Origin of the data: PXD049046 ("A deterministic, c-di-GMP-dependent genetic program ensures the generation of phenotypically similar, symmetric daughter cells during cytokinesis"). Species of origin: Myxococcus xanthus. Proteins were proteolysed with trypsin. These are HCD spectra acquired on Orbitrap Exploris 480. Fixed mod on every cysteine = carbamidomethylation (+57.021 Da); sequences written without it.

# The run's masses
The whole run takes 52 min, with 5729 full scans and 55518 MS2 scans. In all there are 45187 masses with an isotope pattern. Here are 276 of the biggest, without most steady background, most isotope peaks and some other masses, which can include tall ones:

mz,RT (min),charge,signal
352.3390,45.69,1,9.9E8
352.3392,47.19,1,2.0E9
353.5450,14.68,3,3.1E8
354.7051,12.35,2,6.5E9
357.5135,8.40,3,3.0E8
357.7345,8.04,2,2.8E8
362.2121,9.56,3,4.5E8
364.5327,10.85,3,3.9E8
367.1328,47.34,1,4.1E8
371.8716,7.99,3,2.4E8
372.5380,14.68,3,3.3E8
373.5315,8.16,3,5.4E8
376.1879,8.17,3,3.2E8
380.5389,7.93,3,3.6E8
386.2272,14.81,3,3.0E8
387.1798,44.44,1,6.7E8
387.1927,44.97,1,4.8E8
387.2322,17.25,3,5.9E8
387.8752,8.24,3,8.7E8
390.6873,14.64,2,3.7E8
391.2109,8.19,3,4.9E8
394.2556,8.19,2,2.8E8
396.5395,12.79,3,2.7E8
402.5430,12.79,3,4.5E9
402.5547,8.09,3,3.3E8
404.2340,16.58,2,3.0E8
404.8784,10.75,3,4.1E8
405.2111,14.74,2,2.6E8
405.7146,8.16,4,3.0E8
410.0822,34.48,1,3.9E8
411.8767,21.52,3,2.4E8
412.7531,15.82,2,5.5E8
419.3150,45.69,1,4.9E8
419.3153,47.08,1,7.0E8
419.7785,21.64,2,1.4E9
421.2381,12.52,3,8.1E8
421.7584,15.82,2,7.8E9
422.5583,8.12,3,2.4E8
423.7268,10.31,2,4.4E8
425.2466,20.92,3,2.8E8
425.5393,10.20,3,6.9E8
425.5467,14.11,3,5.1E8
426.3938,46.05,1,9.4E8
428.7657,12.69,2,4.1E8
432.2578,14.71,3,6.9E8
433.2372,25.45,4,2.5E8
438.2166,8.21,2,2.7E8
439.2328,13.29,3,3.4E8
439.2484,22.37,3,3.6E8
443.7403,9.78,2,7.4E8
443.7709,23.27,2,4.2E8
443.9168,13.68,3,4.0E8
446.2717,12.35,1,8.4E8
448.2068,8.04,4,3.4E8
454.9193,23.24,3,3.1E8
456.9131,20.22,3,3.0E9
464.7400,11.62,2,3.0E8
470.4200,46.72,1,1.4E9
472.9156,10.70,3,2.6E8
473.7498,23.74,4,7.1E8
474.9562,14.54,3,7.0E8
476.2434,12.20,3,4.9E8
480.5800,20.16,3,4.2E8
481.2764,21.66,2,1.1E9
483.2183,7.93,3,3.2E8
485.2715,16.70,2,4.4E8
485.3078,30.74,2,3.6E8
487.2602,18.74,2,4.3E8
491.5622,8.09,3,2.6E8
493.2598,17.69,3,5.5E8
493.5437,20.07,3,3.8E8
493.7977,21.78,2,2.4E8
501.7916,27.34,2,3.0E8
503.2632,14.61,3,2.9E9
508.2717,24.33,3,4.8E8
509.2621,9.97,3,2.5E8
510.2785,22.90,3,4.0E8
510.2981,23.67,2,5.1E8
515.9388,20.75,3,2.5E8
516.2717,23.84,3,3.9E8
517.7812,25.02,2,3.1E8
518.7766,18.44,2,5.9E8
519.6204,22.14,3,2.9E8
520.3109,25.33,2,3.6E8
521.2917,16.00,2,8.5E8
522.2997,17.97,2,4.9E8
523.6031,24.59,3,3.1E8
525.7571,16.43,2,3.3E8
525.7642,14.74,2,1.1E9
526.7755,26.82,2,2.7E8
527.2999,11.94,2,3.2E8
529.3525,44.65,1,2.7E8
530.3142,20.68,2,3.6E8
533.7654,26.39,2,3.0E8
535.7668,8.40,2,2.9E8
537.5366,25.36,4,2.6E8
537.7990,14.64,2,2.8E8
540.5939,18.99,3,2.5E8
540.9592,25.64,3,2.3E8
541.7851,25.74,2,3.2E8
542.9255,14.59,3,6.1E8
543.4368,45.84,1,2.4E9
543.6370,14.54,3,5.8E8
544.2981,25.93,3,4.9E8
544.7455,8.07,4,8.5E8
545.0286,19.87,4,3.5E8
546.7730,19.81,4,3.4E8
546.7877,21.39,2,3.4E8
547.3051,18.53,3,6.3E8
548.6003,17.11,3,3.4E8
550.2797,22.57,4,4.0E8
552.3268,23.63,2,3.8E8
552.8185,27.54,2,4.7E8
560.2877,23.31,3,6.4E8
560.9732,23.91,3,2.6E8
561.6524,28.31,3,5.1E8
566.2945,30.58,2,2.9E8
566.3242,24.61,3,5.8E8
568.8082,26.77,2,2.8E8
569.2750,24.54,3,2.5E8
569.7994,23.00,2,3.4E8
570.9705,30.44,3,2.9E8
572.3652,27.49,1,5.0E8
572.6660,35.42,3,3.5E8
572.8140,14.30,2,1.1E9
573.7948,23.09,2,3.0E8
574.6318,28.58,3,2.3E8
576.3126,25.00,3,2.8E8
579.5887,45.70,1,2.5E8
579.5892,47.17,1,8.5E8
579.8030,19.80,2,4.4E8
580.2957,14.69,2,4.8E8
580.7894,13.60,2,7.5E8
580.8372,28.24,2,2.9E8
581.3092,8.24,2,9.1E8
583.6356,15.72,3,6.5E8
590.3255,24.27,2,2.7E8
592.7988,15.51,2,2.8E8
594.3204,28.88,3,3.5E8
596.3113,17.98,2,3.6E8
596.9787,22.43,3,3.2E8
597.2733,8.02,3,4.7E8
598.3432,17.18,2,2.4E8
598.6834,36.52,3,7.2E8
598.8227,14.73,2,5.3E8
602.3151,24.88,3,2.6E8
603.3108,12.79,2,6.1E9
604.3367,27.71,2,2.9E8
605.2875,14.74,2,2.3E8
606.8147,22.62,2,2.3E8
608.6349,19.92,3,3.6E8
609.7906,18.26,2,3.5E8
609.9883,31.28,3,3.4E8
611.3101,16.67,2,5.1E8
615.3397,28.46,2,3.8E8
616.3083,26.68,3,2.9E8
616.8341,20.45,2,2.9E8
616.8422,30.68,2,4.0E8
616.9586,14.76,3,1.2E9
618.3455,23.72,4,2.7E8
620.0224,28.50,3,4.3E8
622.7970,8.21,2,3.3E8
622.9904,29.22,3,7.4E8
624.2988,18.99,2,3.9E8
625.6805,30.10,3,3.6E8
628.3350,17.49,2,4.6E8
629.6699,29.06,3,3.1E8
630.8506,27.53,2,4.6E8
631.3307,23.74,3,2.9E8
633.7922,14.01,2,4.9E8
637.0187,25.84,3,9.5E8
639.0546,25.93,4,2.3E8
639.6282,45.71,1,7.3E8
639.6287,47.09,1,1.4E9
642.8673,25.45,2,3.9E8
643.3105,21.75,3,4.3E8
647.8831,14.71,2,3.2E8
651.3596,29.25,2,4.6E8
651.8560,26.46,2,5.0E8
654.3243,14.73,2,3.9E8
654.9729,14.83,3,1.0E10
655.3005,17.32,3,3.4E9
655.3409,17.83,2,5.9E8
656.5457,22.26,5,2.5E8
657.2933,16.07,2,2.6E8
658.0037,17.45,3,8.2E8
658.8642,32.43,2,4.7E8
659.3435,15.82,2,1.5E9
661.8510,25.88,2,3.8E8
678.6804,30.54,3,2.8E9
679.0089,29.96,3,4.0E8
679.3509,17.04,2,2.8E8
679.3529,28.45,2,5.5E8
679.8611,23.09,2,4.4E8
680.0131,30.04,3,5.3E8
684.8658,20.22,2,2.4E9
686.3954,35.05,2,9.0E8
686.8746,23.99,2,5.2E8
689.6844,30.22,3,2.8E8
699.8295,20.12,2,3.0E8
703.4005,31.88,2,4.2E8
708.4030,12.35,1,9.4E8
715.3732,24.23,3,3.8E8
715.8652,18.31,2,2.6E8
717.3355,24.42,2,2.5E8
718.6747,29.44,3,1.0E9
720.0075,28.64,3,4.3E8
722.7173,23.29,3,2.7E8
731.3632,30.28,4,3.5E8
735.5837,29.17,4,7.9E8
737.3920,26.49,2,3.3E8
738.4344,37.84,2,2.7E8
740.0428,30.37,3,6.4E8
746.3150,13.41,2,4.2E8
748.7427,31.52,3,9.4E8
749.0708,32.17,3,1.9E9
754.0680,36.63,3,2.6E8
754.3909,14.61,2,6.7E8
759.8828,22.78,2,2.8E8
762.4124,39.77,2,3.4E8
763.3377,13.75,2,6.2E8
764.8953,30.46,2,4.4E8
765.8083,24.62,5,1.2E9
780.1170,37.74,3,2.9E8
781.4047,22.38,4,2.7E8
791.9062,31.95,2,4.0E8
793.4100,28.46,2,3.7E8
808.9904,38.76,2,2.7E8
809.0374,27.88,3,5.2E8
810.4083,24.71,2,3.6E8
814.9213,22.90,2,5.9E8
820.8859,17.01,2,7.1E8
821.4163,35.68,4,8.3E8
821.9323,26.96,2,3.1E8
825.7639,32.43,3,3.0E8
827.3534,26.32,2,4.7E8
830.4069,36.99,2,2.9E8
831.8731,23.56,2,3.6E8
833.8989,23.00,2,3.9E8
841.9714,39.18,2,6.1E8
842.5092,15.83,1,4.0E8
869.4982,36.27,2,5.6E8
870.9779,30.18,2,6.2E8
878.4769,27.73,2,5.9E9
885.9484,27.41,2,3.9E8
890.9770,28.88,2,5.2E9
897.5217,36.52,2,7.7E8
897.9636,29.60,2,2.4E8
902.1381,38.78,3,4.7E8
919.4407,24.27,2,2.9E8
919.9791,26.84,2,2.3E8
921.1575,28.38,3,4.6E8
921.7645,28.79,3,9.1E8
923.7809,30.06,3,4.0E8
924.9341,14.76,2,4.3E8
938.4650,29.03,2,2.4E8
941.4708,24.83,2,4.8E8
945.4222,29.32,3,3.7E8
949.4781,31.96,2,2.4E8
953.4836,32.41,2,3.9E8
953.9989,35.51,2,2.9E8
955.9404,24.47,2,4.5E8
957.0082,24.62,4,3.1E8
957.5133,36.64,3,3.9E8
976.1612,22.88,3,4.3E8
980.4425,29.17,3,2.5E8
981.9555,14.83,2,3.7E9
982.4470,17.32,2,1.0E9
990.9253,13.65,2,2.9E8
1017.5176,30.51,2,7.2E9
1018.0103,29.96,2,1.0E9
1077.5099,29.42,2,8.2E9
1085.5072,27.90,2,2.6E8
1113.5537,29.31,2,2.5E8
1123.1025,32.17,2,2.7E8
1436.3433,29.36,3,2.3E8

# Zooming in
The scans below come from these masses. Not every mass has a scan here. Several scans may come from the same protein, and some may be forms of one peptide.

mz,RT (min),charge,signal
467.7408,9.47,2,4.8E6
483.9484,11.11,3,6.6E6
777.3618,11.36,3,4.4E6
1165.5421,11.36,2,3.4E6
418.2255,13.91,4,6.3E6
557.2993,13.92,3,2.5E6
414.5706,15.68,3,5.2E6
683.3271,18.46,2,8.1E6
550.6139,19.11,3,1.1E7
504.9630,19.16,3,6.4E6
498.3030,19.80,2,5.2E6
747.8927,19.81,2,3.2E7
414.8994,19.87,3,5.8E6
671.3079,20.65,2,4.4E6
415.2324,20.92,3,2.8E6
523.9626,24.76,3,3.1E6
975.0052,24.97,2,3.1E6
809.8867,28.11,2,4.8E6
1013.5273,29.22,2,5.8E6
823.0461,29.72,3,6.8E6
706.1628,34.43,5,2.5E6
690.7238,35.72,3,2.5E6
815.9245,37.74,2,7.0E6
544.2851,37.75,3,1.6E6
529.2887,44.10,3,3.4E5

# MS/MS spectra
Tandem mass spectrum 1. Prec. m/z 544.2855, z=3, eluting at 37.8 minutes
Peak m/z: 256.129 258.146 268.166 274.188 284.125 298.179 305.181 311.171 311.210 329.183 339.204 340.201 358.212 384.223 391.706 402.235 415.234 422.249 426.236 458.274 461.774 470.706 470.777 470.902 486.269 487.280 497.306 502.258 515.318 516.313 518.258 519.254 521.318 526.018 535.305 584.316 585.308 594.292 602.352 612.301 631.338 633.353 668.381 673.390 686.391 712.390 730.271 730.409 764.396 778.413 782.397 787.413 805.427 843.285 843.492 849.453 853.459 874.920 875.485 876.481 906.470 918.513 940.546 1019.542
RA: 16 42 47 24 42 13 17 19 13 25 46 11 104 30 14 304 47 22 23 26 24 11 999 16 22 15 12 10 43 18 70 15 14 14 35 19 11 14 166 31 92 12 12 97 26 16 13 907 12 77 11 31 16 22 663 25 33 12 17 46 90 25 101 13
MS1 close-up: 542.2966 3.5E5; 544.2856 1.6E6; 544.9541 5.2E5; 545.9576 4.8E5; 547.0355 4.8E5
Annotated peaks: y2 +VR 274.188; y4 +DE 518.258; y5 +L 631.338; y6 +F 778.413; y7 +A 849.453; y8 +G 906.470; b3 +SGL 258.146; b4 +A 329.183; b5 +P 426.236; b7 +DA 612.301; b4-H2O 311.171; b7-H2O 594.292; b9-H2O 764.396
Ranking:
* SGLAPDALGAFLDEVR [90%]
Protein: Pyridoxal phosphate homeostasis protein (MXAN_2641, Q1D913)

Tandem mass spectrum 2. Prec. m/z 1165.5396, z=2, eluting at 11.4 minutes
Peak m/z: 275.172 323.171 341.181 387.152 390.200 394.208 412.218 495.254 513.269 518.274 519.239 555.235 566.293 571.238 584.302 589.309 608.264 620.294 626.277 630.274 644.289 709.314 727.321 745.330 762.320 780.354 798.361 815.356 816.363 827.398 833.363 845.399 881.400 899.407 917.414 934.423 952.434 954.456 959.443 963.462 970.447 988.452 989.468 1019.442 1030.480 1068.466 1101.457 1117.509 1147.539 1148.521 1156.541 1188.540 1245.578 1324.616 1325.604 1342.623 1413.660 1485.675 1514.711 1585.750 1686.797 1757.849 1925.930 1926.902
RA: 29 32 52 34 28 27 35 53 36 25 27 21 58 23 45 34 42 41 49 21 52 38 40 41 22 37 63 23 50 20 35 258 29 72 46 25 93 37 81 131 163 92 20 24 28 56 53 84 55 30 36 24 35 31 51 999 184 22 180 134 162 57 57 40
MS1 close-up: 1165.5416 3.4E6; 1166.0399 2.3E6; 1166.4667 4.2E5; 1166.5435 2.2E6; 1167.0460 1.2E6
Annotated peaks: y2 +QK 275.172; y3 +D 390.200; y4 +E 519.239; y5 +T 620.294; y7 +PQ 845.399; y8 +N 959.443; y9 +A 1030.480; y10 +S 1117.509; y11 +A 1188.540; y12 +G 1245.578; y13 +P 1342.623; y14 +A 1413.660; y15 +T 1514.711; y16 +A 1585.750; y17 +T 1686.797; y18 +A 1757.849; y20 +PA 1925.930; y20²⁺ 963.462; b7 644.289; b8 +T 745.330; b9 +A 816.363; b10 +T 917.414; b11 +A 988.452; b17 1485.675; y7-H2O 827.398; y13-H2O 1324.616; y13-NH3 1325.604; y20-H2O²⁺ 954.456; b4-H2O 387.152; b6-H2O 555.235; b7-H2O 626.277; b8-H2O 727.321; b9-H2O 798.361; b10-H2O 899.407; b11-H2O 970.447; precursor-H2O²⁺ 1156.541; internal-TPAA 341.181; internal-PAATA 412.218; internal-PAATAT 513.269; internal-PQTED 571.238
Ranking:
* TDSTPAATATAPGASANPQTEDQK [99%]
Protein: Peptidyl-prolyl cis-trans isomerase (MXAN_7110, Q1CWK0)

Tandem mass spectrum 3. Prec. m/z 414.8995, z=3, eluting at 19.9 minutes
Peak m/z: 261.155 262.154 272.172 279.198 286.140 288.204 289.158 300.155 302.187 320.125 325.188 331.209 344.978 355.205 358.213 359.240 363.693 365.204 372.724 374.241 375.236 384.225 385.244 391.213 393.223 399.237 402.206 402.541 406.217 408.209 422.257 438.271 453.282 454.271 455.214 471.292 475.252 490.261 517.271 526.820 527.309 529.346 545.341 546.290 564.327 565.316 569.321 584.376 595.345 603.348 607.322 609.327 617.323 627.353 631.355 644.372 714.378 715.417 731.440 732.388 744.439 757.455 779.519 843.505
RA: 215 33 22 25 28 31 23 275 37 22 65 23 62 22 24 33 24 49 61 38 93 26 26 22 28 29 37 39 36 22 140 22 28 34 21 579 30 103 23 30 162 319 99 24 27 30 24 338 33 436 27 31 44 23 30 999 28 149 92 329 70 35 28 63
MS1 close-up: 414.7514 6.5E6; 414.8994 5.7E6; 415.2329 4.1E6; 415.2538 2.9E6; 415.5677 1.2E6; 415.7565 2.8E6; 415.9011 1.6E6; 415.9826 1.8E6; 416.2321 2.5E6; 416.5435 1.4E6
Annotated peaks: nothing assigned
Ranking: no reliable match

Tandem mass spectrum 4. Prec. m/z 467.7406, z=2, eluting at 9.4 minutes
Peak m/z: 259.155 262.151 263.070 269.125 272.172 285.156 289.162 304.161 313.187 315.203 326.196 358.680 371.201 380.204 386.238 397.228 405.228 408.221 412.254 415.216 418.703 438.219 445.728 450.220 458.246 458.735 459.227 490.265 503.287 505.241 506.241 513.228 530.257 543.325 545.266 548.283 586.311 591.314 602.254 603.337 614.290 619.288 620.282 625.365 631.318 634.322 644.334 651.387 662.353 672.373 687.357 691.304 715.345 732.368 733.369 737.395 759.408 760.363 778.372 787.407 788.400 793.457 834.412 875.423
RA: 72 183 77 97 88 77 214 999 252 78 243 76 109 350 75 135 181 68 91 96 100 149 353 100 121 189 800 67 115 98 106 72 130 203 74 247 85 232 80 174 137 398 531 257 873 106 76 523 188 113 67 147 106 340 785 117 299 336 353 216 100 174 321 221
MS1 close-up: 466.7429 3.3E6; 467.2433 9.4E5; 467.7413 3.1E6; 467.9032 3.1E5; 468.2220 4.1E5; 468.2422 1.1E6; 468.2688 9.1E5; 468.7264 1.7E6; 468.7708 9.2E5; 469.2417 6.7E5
Annotated peaks: y2 +ER 304.161; y4 +PE 530.257; y6 +FT 778.372; b3 +RFT 405.228; b5 +PE 631.318; b6 +E 760.363; y4-NH3 513.228; b5-NH3 614.290; a6 732.368; precursor-H2O²⁺ 458.735; precursor-NH3²⁺ 459.227
Ranking:
* RFTPEER [60%]
Protein: Cys/Met metabolism PLP-dependent enzyme (MXAN_1955, Q1DAY0), if the peptide is right

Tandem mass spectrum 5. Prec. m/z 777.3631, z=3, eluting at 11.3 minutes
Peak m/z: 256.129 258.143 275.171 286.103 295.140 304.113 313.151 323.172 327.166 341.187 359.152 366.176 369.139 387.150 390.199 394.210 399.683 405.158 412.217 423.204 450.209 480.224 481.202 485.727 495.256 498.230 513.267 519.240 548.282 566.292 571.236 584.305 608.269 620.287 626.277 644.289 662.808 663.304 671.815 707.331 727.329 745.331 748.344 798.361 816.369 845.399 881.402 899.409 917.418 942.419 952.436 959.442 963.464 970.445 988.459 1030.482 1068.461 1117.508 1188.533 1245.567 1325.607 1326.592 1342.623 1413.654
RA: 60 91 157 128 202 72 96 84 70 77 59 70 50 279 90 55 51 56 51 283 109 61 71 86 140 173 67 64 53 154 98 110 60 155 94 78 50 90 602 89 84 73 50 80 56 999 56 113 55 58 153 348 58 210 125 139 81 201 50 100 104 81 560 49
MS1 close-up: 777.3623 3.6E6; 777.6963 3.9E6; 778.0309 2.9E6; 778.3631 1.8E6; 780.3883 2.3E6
Same neutral mass as scan 2, at another charge and at about the same time. Recurring here: that scan's y7, y8, y9, y10, y12, y13, y14 and y20²⁺.
Annotated peaks: y2 +QK 275.171; y3 +D 390.199; y4 +E 519.240; y5 +T 620.287; y6 +Q 748.344; y7 +P 845.399; y7²⁺ 423.204; y8 +N 959.442; y8²⁺ 480.224; y9 +A 1030.482; y10 +S 1117.508; y12 +GA 1245.567; y13 +P 1342.623; y13²⁺ 671.815; y14 +A 1413.654; y14²⁺ 707.331; y20²⁺ 963.464; b3 +TDS 304.113; b4 +T 405.158; b7 +PAA 644.289; b8 +T 745.331; b9 +A 816.369; b10 +T 917.418; b11 +A 988.459; y2-NH3 258.143; y8-NH3 942.419; y13-NH3 1325.607; y13-H2O²⁺ 662.808; y13-NH3²⁺ 663.304; b3-H2O 286.103; b4-H2O 387.150; b7-H2O 626.277; b8-H2O 727.329; b9-H2O 798.361; b10-H2O 899.409; b11-H2O 970.445; internal-PGAS 313.151; internal-PQT 327.166; internal-PAATA 412.217; internal-PGASAN 498.230; internal-PAATAT 513.267; internal-PQTED 571.236
Ranking:
* TDSTPAATATAPGASANPQTEDQK [99%]
Protein: Peptidyl-prolyl cis-trans isomerase (MXAN_7110, Q1CWK0)

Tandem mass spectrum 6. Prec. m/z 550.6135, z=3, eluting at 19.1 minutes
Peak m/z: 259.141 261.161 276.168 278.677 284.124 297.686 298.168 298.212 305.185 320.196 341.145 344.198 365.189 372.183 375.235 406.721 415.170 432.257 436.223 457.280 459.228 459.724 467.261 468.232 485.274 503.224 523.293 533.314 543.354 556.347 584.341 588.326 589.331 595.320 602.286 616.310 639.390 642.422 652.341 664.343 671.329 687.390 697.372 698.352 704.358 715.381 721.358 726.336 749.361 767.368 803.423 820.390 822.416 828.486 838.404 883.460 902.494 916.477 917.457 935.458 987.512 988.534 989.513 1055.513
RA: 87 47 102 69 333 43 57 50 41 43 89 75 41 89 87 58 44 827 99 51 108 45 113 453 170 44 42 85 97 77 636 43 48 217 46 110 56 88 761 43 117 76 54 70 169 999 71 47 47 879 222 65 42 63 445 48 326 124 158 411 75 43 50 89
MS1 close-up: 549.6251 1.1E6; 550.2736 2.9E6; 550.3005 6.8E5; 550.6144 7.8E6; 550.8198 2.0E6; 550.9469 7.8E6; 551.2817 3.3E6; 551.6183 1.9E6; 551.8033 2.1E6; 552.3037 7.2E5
Annotated peaks: y2 +TR 276.168; y3 +V 375.235; y4 +G 432.257; y5 +Y 595.320; y6 +G 652.341; y7 +D 767.368; y8 +A 838.404; y9 +P 935.458; y9²⁺ 468.232; b4 372.183; b5 +L 485.274; b6 +V 584.341; b7 +M 715.381; b8²⁺ +P 406.721; b11 +ADG 1055.513; y2-NH3 259.141; y7-H2O 749.361; y8-H2O 820.390; y9-H2O²⁺ 459.228; y9-NH3²⁺ 459.724; b5-H2O 467.261; b7-H2O 697.372; b7-NH3 698.352; a5 457.280; a6 556.347; a7 687.390; internal-PAD 284.124; internal-PADG 341.145; internal-LVM 344.198
Ranking:
* AGDKLVMPADGYGVTR [99%]
Protein: Cys/Met metabolism PLP-dependent enzyme (MXAN_1955, Q1DAY0)
Another precursor seems to contribute: VVVVDDSIVR (2+, m/z 550.82): b3 298.212; y5 589.331; y6 704.358; y7 803.423; y8 902.494

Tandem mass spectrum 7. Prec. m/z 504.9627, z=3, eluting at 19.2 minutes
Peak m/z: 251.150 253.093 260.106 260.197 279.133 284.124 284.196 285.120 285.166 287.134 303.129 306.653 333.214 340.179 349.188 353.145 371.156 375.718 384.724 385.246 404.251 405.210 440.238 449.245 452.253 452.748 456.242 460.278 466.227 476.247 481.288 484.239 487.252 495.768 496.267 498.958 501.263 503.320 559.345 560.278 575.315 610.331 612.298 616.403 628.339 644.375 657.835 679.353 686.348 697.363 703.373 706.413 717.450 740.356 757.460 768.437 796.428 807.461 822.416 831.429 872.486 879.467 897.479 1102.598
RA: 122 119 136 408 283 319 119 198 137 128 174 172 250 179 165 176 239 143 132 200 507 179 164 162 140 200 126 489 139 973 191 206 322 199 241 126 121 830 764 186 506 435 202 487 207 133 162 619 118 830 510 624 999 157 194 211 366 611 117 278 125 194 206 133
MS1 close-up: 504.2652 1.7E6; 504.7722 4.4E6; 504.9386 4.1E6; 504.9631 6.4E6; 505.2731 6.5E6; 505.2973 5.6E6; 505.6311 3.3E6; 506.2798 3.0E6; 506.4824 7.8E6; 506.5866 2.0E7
Annotated peaks: y3 +VSK 333.214; y4 +A 404.251; y5 +V 503.320; y6 +L 616.403; y7 +T 717.450; b3 +AGR 285.166; b5 +PV 481.288; b6 +E 610.331; b7 +S 697.363; b7²⁺ 349.188; b8 +V 796.428; b9 +T 897.479; b9²⁺ 449.245; b7-H2O 679.353; b7-H2O²⁺ 340.179; b9-H2O 879.467; b9-H2O²⁺ 440.238; a8 768.437; precursor-H2O³⁺ 498.958; internal-LVA 284.196; internal-TLVA 385.246
Ranking:
* AGRPVESVTLVAVSK [99%]
Protein: Pyridoxal phosphate homeostasis protein (MXAN_2641, Q1D913)
Another precursor seems to contribute: VVPDASLQQVATER (3+, m/z 504.94): y3 405.210; y4 476.247; y5 575.315; y6 703.373; y7 831.429

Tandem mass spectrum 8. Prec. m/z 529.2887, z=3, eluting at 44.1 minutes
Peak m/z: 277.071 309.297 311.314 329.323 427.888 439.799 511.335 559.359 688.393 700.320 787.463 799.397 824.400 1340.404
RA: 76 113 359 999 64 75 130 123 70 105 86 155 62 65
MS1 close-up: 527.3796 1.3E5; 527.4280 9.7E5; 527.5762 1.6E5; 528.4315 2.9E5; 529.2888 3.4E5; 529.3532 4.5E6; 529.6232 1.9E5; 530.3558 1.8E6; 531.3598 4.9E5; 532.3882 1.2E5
Annotated peaks: y5 559.359; y6 +E 688.393; y7 +V 787.463; b6 700.320; b7 +V 799.397
Ranking:
* HNIGFMVVEALLSR [90%]
Protein: Peptidyl-tRNA hydrolase (pth, Q1D292)

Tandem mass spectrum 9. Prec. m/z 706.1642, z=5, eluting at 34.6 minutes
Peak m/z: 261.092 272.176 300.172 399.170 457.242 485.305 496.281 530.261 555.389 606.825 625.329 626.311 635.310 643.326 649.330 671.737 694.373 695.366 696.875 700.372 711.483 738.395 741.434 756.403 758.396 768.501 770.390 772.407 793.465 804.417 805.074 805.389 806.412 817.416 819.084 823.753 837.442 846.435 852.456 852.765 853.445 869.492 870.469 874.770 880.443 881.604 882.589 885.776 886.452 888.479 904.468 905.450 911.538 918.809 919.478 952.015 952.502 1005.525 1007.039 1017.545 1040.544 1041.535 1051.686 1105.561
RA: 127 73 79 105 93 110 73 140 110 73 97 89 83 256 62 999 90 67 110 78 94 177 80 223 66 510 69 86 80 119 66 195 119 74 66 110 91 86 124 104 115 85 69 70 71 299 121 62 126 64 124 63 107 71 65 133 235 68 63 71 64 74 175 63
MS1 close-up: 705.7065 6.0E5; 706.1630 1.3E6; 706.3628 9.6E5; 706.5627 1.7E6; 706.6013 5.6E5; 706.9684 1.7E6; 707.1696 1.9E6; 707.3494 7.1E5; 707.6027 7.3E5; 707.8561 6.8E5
Annotated peaks: nothing assigned
Ranking: no peptide assigned

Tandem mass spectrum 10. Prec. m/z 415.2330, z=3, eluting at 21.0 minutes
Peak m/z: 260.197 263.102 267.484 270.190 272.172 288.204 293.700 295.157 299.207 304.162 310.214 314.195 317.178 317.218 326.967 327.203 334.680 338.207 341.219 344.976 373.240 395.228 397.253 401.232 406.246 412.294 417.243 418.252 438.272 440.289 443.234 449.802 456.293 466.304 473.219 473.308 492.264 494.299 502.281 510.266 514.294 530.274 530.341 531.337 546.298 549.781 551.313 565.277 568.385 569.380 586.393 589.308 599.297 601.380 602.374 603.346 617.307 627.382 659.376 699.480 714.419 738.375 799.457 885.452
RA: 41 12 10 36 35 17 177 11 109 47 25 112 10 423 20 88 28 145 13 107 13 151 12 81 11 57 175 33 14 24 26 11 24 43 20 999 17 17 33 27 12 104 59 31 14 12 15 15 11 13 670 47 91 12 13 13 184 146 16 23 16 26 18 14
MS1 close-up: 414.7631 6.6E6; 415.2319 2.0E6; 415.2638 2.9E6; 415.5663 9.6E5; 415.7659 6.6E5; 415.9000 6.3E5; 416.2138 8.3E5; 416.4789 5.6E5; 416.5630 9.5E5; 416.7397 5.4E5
Annotated peaks: y2 +ER 304.162; y3 +L 417.243; y5 +PL 627.382; y5²⁺ 314.195; y6 +S 714.419; b2 +RL 270.190; b3 +M 401.232; b4 +E 530.274; b5 +S 617.307; b5-H2O 599.297; a3 373.240; a4 502.281; a5 589.308
Ranking:
* RLMESPLLER [99%]
Protein: Cys/Met metabolism PLP-dependent enzyme (MXAN_1955, Q1DAY0)
Another precursor seems to contribute: ELLGVGIK (2+, m/z 414.76): y2 260.197; y3 317.218; y5 473.308; y6 586.393; y7 699.480

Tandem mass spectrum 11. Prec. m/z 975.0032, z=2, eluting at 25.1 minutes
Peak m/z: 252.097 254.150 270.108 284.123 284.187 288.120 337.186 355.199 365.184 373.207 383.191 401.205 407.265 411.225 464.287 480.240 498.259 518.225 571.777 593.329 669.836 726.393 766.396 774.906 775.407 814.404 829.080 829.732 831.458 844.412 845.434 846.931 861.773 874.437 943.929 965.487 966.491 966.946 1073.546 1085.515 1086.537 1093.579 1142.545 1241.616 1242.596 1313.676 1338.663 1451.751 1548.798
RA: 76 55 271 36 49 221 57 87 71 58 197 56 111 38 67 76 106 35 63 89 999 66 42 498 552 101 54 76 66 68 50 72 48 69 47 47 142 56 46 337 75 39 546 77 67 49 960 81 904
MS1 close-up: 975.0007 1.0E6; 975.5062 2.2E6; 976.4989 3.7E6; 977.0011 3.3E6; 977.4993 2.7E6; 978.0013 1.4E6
Annotated peaks: y7 814.404; y10 +PSS 1085.515; y11 +G 1142.545; y11²⁺ 571.777; y12 +V 1241.616; y13 +P 1338.663; y13²⁺ 669.836; y14 +L 1451.751; y15 +P 1548.798; y15²⁺ 774.906; y16²⁺ +I 831.458; b3 +EAS 288.120; b4 +I 401.205; b5 +P 498.259; y15-NH3²⁺ 766.396; b3-H2O 270.108; b4-H2O 383.191; b5-H2O 480.240; b6-H2O 593.329; a4 373.207; precursor-NH3²⁺ 966.491; internal-PVG 254.150; internal-PLPV 407.265; internal-PLPVG 464.287; y15²⁺ iso1 775.407
Ranking:
* EASIPLPVGPSSPVQEGER [90%]
Protein: Tetratricopeptide repeat protein (HNV28_24160, Q9S480)

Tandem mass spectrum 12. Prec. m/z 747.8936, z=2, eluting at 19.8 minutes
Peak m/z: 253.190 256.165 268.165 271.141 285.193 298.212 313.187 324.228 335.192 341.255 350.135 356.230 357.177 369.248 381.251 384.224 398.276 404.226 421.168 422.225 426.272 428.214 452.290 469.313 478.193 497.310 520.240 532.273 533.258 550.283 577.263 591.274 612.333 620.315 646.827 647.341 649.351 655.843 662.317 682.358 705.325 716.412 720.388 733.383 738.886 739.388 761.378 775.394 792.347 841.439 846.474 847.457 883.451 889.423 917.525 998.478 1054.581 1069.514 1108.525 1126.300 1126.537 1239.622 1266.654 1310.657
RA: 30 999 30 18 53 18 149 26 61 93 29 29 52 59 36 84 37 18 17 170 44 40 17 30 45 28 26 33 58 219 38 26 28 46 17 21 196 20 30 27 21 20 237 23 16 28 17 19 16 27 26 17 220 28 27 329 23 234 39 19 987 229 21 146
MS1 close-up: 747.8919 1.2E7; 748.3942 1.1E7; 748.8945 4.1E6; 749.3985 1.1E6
Annotated peaks: y3 +TSK 335.192; y4 +S 422.225; y5 +Q 550.283; y6 +V 649.351; y7 +A 720.388; y8 +Y 883.451; y9 +D 998.478; y10 +A 1069.514; y11 +G 1126.537; y12 +L 1239.622; y12²⁺ 620.315; y13 +A 1310.657; b3 +ALA 256.165; b4 +L 369.248; b5 +G 426.272; b6 +A 497.310; b7 +D 612.333; b8 +Y 775.394; y5-H2O 532.273; y5-NH3 533.258; y11-H2O 1108.525; y13-H2O²⁺ 646.827; a4 341.255; a5 398.276; a6 469.313; precursor-H2O²⁺ 738.886; internal-LAL 298.212; internal-ALGA 313.187; internal-ADY 350.135; internal-LGAD 357.177; internal-ADYA 421.168; precursor-H2O²⁺ iso1 739.388
Ranking:
* ALALGADYAVQSTSK [99%]
Protein: Cys/Met metabolism PLP-dependent enzyme (MXAN_1955, Q1DAY0)

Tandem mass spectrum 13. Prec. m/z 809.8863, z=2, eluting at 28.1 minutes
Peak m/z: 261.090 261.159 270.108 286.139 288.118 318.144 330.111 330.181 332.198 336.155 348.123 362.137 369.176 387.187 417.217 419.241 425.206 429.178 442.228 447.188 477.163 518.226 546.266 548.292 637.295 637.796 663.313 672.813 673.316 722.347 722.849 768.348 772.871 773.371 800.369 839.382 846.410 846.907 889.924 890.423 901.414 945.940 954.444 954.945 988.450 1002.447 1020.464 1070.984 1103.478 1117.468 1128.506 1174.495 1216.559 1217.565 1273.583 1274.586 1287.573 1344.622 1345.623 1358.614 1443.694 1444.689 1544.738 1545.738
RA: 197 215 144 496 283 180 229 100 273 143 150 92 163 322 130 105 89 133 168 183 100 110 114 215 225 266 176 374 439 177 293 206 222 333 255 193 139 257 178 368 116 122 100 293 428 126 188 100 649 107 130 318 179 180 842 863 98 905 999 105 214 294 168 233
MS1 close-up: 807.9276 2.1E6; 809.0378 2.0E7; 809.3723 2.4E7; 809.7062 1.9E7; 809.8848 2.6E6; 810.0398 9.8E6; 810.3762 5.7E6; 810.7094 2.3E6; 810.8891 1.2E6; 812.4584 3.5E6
Annotated peaks: y7 768.348; y8 +A 839.382; y9 +Y 1002.447; y10 +D 1117.468; y11 +G 1174.495; y12 +L 1287.573; y13 +A 1358.614; b2 +LF 261.159; b3 +A 332.198
Ranking:
* LFALGDYAGAAACYR [90%]
Protein: Tetratricopeptide repeat protein (HNV28_24160, Q9S480)
Another precursor seems to contribute: VADTMESFTVAGIDSTHDEMLR (3+, m/z 809.04): b3 286.139; b4 387.187; y3 419.241; b5 518.226; y5 663.313; y6 800.369; y7 901.414; y8 988.450; y9 1103.478; y10 1216.559; y11 1273.583; y12 1344.622; y13 1443.694; y14 1544.738

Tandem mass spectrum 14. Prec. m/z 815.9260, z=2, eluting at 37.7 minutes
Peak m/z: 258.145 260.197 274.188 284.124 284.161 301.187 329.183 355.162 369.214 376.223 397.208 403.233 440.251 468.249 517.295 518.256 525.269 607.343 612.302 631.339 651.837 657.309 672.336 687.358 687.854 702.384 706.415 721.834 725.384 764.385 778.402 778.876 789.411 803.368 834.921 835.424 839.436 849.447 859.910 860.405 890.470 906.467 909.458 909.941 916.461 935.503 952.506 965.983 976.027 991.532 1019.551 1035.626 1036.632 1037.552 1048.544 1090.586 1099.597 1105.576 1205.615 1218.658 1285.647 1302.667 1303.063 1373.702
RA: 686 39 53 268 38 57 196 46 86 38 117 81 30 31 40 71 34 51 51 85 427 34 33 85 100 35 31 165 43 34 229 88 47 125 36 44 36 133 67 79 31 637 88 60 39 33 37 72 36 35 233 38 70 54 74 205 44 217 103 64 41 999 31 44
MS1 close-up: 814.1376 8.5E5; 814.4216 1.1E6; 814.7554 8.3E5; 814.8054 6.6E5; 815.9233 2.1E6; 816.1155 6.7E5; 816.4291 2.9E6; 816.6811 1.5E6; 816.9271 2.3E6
The same neutral mass as scan 1, in a different charge state and at about the same time. Shared peaks include scan 1's b4, b7, y2, y4, y5, y6, y7 and y8.
Annotated peaks: y2 +VR 274.188; y3 +E 403.233; y4 +D 518.256; y5 +L 631.339; y6 +F 778.402; y7 +A 849.447; y8 +G 906.467; y9 +L 1019.551; y10 +A 1090.586; y11 +D 1205.615; y12 +P 1302.667; y12²⁺ 651.837; y13 +A 1373.702; y13²⁺ 687.358; b3 +SGL 258.145; b4 +A 329.183; b7 +PDA 612.302; b8 +L 725.384; y12-NH3 1285.647; b9-H2O 764.385; b10-H2O 835.424; a4 301.187; internal-APD 284.124; internal-APDA 355.162; internal-LAPD 397.208; internal-PDALGA 525.269; y13²⁺ iso1 687.854
Ranking:
* SGLAPDALGAFLDEVR [99%]
Protein: Pyridoxal phosphate homeostasis protein (MXAN_2641, Q1D913)
Another precursor seems to contribute: VIYPGLTSHPDHATAQELLLGGGPMVAFEIK (4+, m/z 816.18): y2 260.197; b3 376.223; y5 607.343; y6 706.415; y9 991.532; y10 1048.544; y11 1105.576; y12 1218.658

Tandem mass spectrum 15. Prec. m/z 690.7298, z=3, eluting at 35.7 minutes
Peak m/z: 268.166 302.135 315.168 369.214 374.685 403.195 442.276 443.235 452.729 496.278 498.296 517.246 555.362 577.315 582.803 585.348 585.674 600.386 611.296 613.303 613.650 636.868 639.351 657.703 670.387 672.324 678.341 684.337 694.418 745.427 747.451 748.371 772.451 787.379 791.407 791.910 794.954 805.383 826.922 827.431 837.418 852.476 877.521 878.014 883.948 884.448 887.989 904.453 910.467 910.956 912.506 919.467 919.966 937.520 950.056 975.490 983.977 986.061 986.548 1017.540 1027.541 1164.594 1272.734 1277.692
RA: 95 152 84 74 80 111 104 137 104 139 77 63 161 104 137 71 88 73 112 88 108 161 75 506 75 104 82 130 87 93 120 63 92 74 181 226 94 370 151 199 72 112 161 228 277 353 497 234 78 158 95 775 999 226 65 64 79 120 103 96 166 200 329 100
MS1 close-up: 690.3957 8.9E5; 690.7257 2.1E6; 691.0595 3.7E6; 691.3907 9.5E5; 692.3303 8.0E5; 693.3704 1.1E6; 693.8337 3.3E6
Annotated peaks: y4 442.276; y5 +L 555.362; y6 +D 670.387; y8 +EL 912.506; y9 +D 1027.541; y10 +H 1164.594; y10²⁺ 582.803; y11 +I 1277.692; y11²⁺ 639.351; y13²⁺ +LV 745.427; y14²⁺ +V 794.954; y15²⁺ +D 852.476; y16²⁺ +A 887.989; y17²⁺ +V 937.520; y18²⁺ +P 986.061; y18³⁺ 657.703; b7 694.418; internal-PVA 268.166
Ranking:
* VPVADVLVIHDELDLPLGR [90%]
Protein: Peptidyl-tRNA hydrolase (pth, Q1D292)
Another precursor seems to contribute: VAGSPIGTIPIDSLFSPIRK (3+, m/z 690.06): b4 315.168; y5 600.386; y6 747.451; y11 1272.734

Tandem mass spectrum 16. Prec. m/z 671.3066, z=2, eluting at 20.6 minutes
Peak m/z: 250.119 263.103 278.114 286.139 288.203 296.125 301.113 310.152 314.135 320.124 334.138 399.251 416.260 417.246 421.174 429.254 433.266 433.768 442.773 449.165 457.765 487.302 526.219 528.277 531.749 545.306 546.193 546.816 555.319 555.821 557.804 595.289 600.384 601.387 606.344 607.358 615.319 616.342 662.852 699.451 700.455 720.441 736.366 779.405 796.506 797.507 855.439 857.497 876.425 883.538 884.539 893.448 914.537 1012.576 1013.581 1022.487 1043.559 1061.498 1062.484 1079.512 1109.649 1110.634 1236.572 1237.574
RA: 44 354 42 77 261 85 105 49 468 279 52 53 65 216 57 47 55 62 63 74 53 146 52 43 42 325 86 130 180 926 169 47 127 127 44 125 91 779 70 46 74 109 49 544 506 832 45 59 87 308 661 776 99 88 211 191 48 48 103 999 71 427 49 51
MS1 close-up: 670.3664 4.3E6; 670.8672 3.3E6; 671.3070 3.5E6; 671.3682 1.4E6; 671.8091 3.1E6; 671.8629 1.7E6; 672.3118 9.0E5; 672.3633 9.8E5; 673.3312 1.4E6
Annotated peaks: y2 +LR 288.203; y3 +E 417.246; y4 +Q 545.306; y5 +A 616.342; y6 +Y 779.405; y7 +N 893.448; y8 +E 1022.487; y9 +G 1079.512; b2 +DF 263.103; b3 +G 320.124; b4 +E 449.165; y4-NH3 528.277; y7-NH3 876.425; y9-H2O 1061.498; y9-NH3 1062.484; y9-NH3²⁺ 531.749; a4 421.174; internal-NY-CO 250.119; internal-NY 278.114; internal-GEN 301.113; internal-FGE 334.138
Ranking:
* DFGENYAQELR [99%]
Protein: Pyridoxal phosphate homeostasis protein (MXAN_2641, Q1D913)
Another precursor seems to contribute: ETPESPVIALQR (2+, m/z 670.37): y3 416.260; y4 487.302; y5 600.384; y6 699.451; y7 796.506; y8 883.538; y9 1012.576

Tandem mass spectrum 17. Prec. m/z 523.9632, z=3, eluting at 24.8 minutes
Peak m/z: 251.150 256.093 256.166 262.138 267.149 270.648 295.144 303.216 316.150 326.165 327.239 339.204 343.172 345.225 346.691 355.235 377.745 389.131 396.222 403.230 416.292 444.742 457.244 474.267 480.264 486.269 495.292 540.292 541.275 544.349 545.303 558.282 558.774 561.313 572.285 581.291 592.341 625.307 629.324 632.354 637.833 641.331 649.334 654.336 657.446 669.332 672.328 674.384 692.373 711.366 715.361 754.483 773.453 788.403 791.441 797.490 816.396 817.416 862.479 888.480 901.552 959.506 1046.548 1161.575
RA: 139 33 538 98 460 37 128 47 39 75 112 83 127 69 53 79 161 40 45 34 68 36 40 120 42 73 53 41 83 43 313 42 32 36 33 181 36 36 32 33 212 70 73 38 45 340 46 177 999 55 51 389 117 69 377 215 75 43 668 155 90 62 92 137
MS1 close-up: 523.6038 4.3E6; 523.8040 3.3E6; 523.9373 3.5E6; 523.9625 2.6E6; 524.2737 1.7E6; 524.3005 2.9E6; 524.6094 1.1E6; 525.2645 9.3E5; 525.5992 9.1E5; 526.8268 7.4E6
Annotated peaks: y4 416.292; y5 +Q 544.349; y7 +PL 754.483; y7²⁺ 377.745; y8 +F 901.552; b3 +RGE 343.172; b5 +PT 541.275; b6 +Q 669.332; b7 +F 816.396; b5-H2O²⁺ 262.138; b6-H2O²⁺ 326.165; a7 788.403
Ranking:
* RGEPTQFPLQGVIK [90%]
Protein: Peptidyl-prolyl cis-trans isomerase (MXAN_7110, Q1CWK0)
Another precursor seems to contribute: ALAVFAEAVR (2+, m/z 523.80): b3 256.166; y3 345.225; b4 355.235; y4 474.267; y5 545.303; y6 692.373; y7 791.441; y8 862.479

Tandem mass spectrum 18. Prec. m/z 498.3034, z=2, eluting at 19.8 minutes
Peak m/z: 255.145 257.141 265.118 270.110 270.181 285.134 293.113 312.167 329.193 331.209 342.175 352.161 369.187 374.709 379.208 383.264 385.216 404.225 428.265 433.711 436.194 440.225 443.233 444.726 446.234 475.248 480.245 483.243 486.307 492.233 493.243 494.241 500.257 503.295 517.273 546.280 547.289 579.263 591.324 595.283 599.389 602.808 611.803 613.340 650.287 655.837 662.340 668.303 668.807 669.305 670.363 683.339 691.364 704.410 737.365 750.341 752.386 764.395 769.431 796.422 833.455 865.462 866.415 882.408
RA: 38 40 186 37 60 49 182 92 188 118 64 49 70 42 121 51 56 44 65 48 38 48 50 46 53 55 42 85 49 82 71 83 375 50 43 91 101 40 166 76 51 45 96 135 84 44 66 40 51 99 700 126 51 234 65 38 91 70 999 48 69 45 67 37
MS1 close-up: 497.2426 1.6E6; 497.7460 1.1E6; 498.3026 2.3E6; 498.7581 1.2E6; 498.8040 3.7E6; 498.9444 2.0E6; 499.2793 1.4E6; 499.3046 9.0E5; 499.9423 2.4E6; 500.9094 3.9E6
Annotated peaks: y3 +PGR 329.193; y4 +N 443.233; y5 +G 500.257; y6 +L 613.340; y7 +G 670.363; y8 +V 769.431; y8²⁺ 385.216; b4 383.264; y3-NH3 312.167; internal-IVG 270.181; internal-GLGN 342.175
Ranking:
* LIVGLGNPGR [99%]
Protein: Peptidyl-tRNA hydrolase (pth, Q1D292)

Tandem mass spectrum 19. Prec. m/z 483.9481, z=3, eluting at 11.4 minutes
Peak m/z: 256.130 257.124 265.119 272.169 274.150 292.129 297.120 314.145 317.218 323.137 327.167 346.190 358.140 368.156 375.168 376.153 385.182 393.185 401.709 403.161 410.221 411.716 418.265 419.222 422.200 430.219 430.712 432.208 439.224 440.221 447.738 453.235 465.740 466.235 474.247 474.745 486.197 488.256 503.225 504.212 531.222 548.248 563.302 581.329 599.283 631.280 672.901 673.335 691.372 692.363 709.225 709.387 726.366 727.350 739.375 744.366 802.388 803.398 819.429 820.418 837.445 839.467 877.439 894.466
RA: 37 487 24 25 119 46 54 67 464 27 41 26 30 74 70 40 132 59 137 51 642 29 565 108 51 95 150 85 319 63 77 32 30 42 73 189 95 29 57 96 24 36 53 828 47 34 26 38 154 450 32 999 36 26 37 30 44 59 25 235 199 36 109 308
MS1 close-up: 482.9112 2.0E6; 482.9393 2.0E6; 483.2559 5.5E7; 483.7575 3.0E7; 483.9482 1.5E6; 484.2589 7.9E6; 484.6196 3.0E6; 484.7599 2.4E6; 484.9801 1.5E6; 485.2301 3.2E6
Annotated peaks: nothing assigned
Ranking: unidentified
Several fragments fit a peptide of similar m/z: AGQQYTLGK (2+, m/z 483.26): b3 257.124; y3 317.218; b4 385.182; y4 418.265; b5 548.248; y5 581.329; y6 709.387; y7 837.445; y8 894.466

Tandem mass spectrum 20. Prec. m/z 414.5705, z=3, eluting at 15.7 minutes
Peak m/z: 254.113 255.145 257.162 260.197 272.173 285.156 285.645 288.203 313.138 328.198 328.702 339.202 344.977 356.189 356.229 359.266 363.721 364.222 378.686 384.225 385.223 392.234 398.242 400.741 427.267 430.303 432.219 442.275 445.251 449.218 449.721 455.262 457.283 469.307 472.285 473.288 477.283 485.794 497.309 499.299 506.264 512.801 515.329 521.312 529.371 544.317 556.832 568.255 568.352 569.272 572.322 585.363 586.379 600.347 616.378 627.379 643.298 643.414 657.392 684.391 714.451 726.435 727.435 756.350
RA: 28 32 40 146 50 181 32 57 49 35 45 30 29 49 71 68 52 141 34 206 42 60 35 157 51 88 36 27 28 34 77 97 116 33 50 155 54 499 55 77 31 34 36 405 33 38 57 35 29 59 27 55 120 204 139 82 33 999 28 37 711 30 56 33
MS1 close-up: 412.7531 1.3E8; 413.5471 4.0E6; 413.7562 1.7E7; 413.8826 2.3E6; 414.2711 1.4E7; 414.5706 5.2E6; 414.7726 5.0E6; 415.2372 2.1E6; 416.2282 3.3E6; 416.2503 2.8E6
Annotated peaks: y2 +IR 288.203; y4 +NL 515.329; y6²⁺ +RE 400.741; y7²⁺ +I 457.283; y8²⁺ +G 485.794; y9²⁺ +A 521.312; y10²⁺ +A 556.832; y8-NH3²⁺ 477.283; y9-NH3²⁺ 512.801; b3-H2O 254.113
Ranking:
* EAAGIRENLIR [99%]
Protein: Cys/Met metabolism PLP-dependent enzyme (MXAN_1955, Q1DAY0)
Another precursor seems to contribute: LAGGVAVIK (2+, m/z 414.27): y2 260.197; y3 359.266; b5 398.242; y4 430.303; y5 529.371; y7 643.414; y8 714.451

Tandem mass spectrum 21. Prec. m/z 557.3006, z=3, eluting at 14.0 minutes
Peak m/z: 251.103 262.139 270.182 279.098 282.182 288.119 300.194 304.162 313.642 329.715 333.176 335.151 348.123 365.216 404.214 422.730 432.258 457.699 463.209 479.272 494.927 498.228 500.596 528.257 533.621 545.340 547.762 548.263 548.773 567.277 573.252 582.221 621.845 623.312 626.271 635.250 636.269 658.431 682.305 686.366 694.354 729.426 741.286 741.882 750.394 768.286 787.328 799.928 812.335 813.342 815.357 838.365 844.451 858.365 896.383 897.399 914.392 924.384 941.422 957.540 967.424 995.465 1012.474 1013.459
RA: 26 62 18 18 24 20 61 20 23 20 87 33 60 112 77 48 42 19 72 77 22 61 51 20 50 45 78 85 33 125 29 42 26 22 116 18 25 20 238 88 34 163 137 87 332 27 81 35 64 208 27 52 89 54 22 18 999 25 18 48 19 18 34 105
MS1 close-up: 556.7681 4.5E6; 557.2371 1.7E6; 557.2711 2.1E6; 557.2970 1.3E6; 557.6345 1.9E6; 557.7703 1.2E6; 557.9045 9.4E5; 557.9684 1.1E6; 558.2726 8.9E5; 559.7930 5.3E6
Annotated peaks: y2 +ER 304.162; y3 +K 432.258; y4 +L 545.340; y5 +L 658.431; y5²⁺ 329.715; y10²⁺ 621.845; y11²⁺ +E 686.366; y12²⁺ +Q 750.394; y12³⁺ 500.596; y13²⁺ +V 799.928; y13³⁺ 533.621; b9 1012.474; y12-NH3²⁺ 741.882; b9-NH3²⁺ 498.228
Ranking:
* AVQERPDSELLKER [99%]
Protein: Tetratricopeptide repeat protein (HNV28_24160, Q9S480)
Another precursor seems to contribute: VVTMDYAADK (2+, m/z 556.77): y2 262.139; b3 300.194; y3 333.176; y4 404.214; y5 567.277; y6 682.305; y7 813.342; y8 914.392; y9 1013.459

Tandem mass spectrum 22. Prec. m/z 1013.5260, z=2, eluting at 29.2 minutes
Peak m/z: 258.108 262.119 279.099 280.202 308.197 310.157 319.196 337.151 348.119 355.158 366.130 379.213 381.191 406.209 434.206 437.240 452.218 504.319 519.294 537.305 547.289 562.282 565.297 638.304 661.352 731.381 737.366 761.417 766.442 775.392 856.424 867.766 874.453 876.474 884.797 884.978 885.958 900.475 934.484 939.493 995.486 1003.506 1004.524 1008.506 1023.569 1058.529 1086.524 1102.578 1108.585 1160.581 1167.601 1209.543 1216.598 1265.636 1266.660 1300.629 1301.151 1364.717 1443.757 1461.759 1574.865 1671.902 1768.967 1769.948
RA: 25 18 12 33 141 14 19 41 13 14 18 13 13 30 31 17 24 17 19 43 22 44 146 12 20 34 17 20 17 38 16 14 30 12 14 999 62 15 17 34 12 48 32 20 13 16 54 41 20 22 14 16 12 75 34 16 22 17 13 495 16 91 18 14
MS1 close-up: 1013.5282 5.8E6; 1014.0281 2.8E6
Annotated peaks: y3 +ATK 319.196; y6 +GGE 562.282; y7 +V 661.352; y8 +N 775.392; y9 +V 874.453; y10 +E 1003.506; y11 +V 1102.578; y12 +Y 1265.636; y13 +V 1364.717; y14 +P 1461.759; y14²⁺ 731.381; y15 +L 1574.865; y16 +P 1671.902; y17 +P 1768.967; y17²⁺ 884.978; b3 +EGA 258.108; b4 +P 355.158; b5 +P 452.218; b6 +L 565.297; b8 +PV 761.417; b10 +YV 1023.569; y14-H2O 1443.757; y17-NH3²⁺ 876.474; b4-H2O 337.151; b5-H2O 434.206; b6-H2O 547.289; a6 537.305; precursor-H2O²⁺ 1004.524; internal-PPL 308.197; internal-PPLPV 504.319
Ranking:
* EGAPPLPVYVEVNVGGEATK [99%]
Protein: Pyridoxal phosphate homeostasis protein (MXAN_2641, Q1D913)

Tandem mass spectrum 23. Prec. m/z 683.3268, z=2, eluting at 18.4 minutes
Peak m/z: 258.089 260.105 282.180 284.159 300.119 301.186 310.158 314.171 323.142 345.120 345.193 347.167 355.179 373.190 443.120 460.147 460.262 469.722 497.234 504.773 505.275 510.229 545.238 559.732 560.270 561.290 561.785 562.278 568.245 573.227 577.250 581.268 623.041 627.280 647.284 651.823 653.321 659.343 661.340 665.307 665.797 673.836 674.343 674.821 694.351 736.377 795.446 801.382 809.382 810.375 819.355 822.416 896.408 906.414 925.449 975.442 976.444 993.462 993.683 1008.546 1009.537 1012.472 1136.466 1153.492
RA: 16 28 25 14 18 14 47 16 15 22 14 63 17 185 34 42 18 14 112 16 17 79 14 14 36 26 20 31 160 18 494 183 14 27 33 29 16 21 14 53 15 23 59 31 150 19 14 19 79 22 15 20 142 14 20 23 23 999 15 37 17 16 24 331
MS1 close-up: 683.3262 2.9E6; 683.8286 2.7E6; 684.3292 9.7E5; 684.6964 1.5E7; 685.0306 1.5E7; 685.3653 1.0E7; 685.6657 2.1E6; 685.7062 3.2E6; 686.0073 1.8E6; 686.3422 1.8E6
Annotated peaks: y3 +GDR 347.167; y4 +Y 510.229; y5 +A 581.268; y6 +I 694.351; y7 +D 809.382; y8 +S 896.408; y9 +P 993.462; y9²⁺ 497.234; y10 +C 1153.492; y10²⁺ 577.250; b3 +LVC 373.190; y9-H2O 975.442; y9-NH3 976.444; y10-NH3 1136.466; y10-H2O²⁺ 568.245; b3-H2O 355.179; a3 345.193; internal-CP 258.089; internal-VC 260.105; internal-PSD 300.119; internal-CPS 345.120; internal-CPSD 460.147
Ranking:
* LVCPSDIAYGDR [99%]
Protein: Peptidyl-prolyl cis-trans isomerase (MXAN_7110, Q1CWK0)

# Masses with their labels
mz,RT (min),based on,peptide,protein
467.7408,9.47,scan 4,RFTPEER (uncertain),"Cys/Met metabolism PLP-dependent enzyme (Q1DAY0), if the peptide is right"
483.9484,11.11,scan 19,not assigned,-
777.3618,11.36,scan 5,TDSTPAATATAPGASANPQTEDQK,Peptidyl-prolyl cis-trans isomerase (Q1CWK0)
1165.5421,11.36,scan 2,TDSTPAATATAPGASANPQTEDQK,Peptidyl-prolyl cis-trans isomerase (Q1CWK0)
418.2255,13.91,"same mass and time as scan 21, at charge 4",AVQERPDSELLKER,Tetratricopeptide repeat protein (Q9S480)
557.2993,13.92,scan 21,AVQERPDSELLKER,Tetratricopeptide repeat protein (Q9S480)
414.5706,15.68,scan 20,EAAGIRENLIR,Cys/Met metabolism PLP-dependent enzyme (Q1DAY0)
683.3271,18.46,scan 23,LVCPSDIAYGDR,Peptidyl-prolyl cis-trans isomerase (Q1CWK0)
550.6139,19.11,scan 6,AGDKLVMPADGYGVTR,Cys/Met metabolism PLP-dependent enzyme (Q1DAY0)
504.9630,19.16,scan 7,AGRPVESVTLVAVSK,Pyridoxal phosphate homeostasis protein (Q1D913)
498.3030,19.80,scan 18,LIVGLGNPGR,pth
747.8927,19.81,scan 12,ALALGADYAVQSTSK,Cys/Met metabolism PLP-dependent enzyme (Q1DAY0)
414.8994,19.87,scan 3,not assigned,-
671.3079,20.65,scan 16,DFGENYAQELR,Pyridoxal phosphate homeostasis protein (Q1D913)
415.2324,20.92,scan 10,RLMESPLLER,Cys/Met metabolism PLP-dependent enzyme (Q1DAY0)
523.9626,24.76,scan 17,RGEPTQFPLQGVIK,Peptidyl-prolyl cis-trans isomerase (Q1CWK0)
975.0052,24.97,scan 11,EASIPLPVGPSSPVQEGER,Tetratricopeptide repeat protein (Q9S480)
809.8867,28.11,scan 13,LFALGDYAGAAACYR,Tetratricopeptide repeat protein (Q9S480)
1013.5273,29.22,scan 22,EGAPPLPVYVEVNVGGEATK,Pyridoxal phosphate homeostasis protein (Q1D913)
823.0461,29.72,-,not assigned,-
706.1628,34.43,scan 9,not assigned,-
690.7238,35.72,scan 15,VPVADVLVIHDELDLPLGR,pth
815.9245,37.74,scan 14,SGLAPDALGAFLDEVR,Pyridoxal phosphate homeostasis protein (Q1D913)
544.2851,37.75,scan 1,SGLAPDALGAFLDEVR,Pyridoxal phosphate homeostasis protein (Q1D913)
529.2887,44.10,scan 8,HNIGFMVVEALLSR,pth

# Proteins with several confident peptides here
- Scans 1, 7, 14, 16 and 22: 4 peptides of Pyridoxal phosphate homeostasis protein (MXAN_2641, Q1D913). These scans cover residues 23-37, 54-64 and 116-151 of its 227 residues.
- Scans 2, 5, 17 and 23: 3 peptides of Peptidyl-prolyl cis-trans isomerase (MXAN_7110, Q1CWK0). These scans cover residues 22-45, 173-186 and 203-214 of its 259 residues.
- Scans 6, 10, 12 and 20: 4 peptides of Cys/Met metabolism PLP-dependent enzyme (MXAN_1955, Q1DAY0). These scans cover residues 98-113, 192-206, 272-281 and 359-369 of its 394 residues. Scan 4 may belong here too.
- Scans 8, 15 and 18: 3 peptides of Peptidyl-tRNA hydrolase (pth, Q1D292). These scans cover residues 3-12, 19-32 and 81-99 of its 191 residues.
- Scans 11, 13 and 21: 3 peptides of Tetratricopeptide repeat protein (HNV28_24160, Q9S480). These scans cover residues 67-100 and 102-115 of its 160 residues.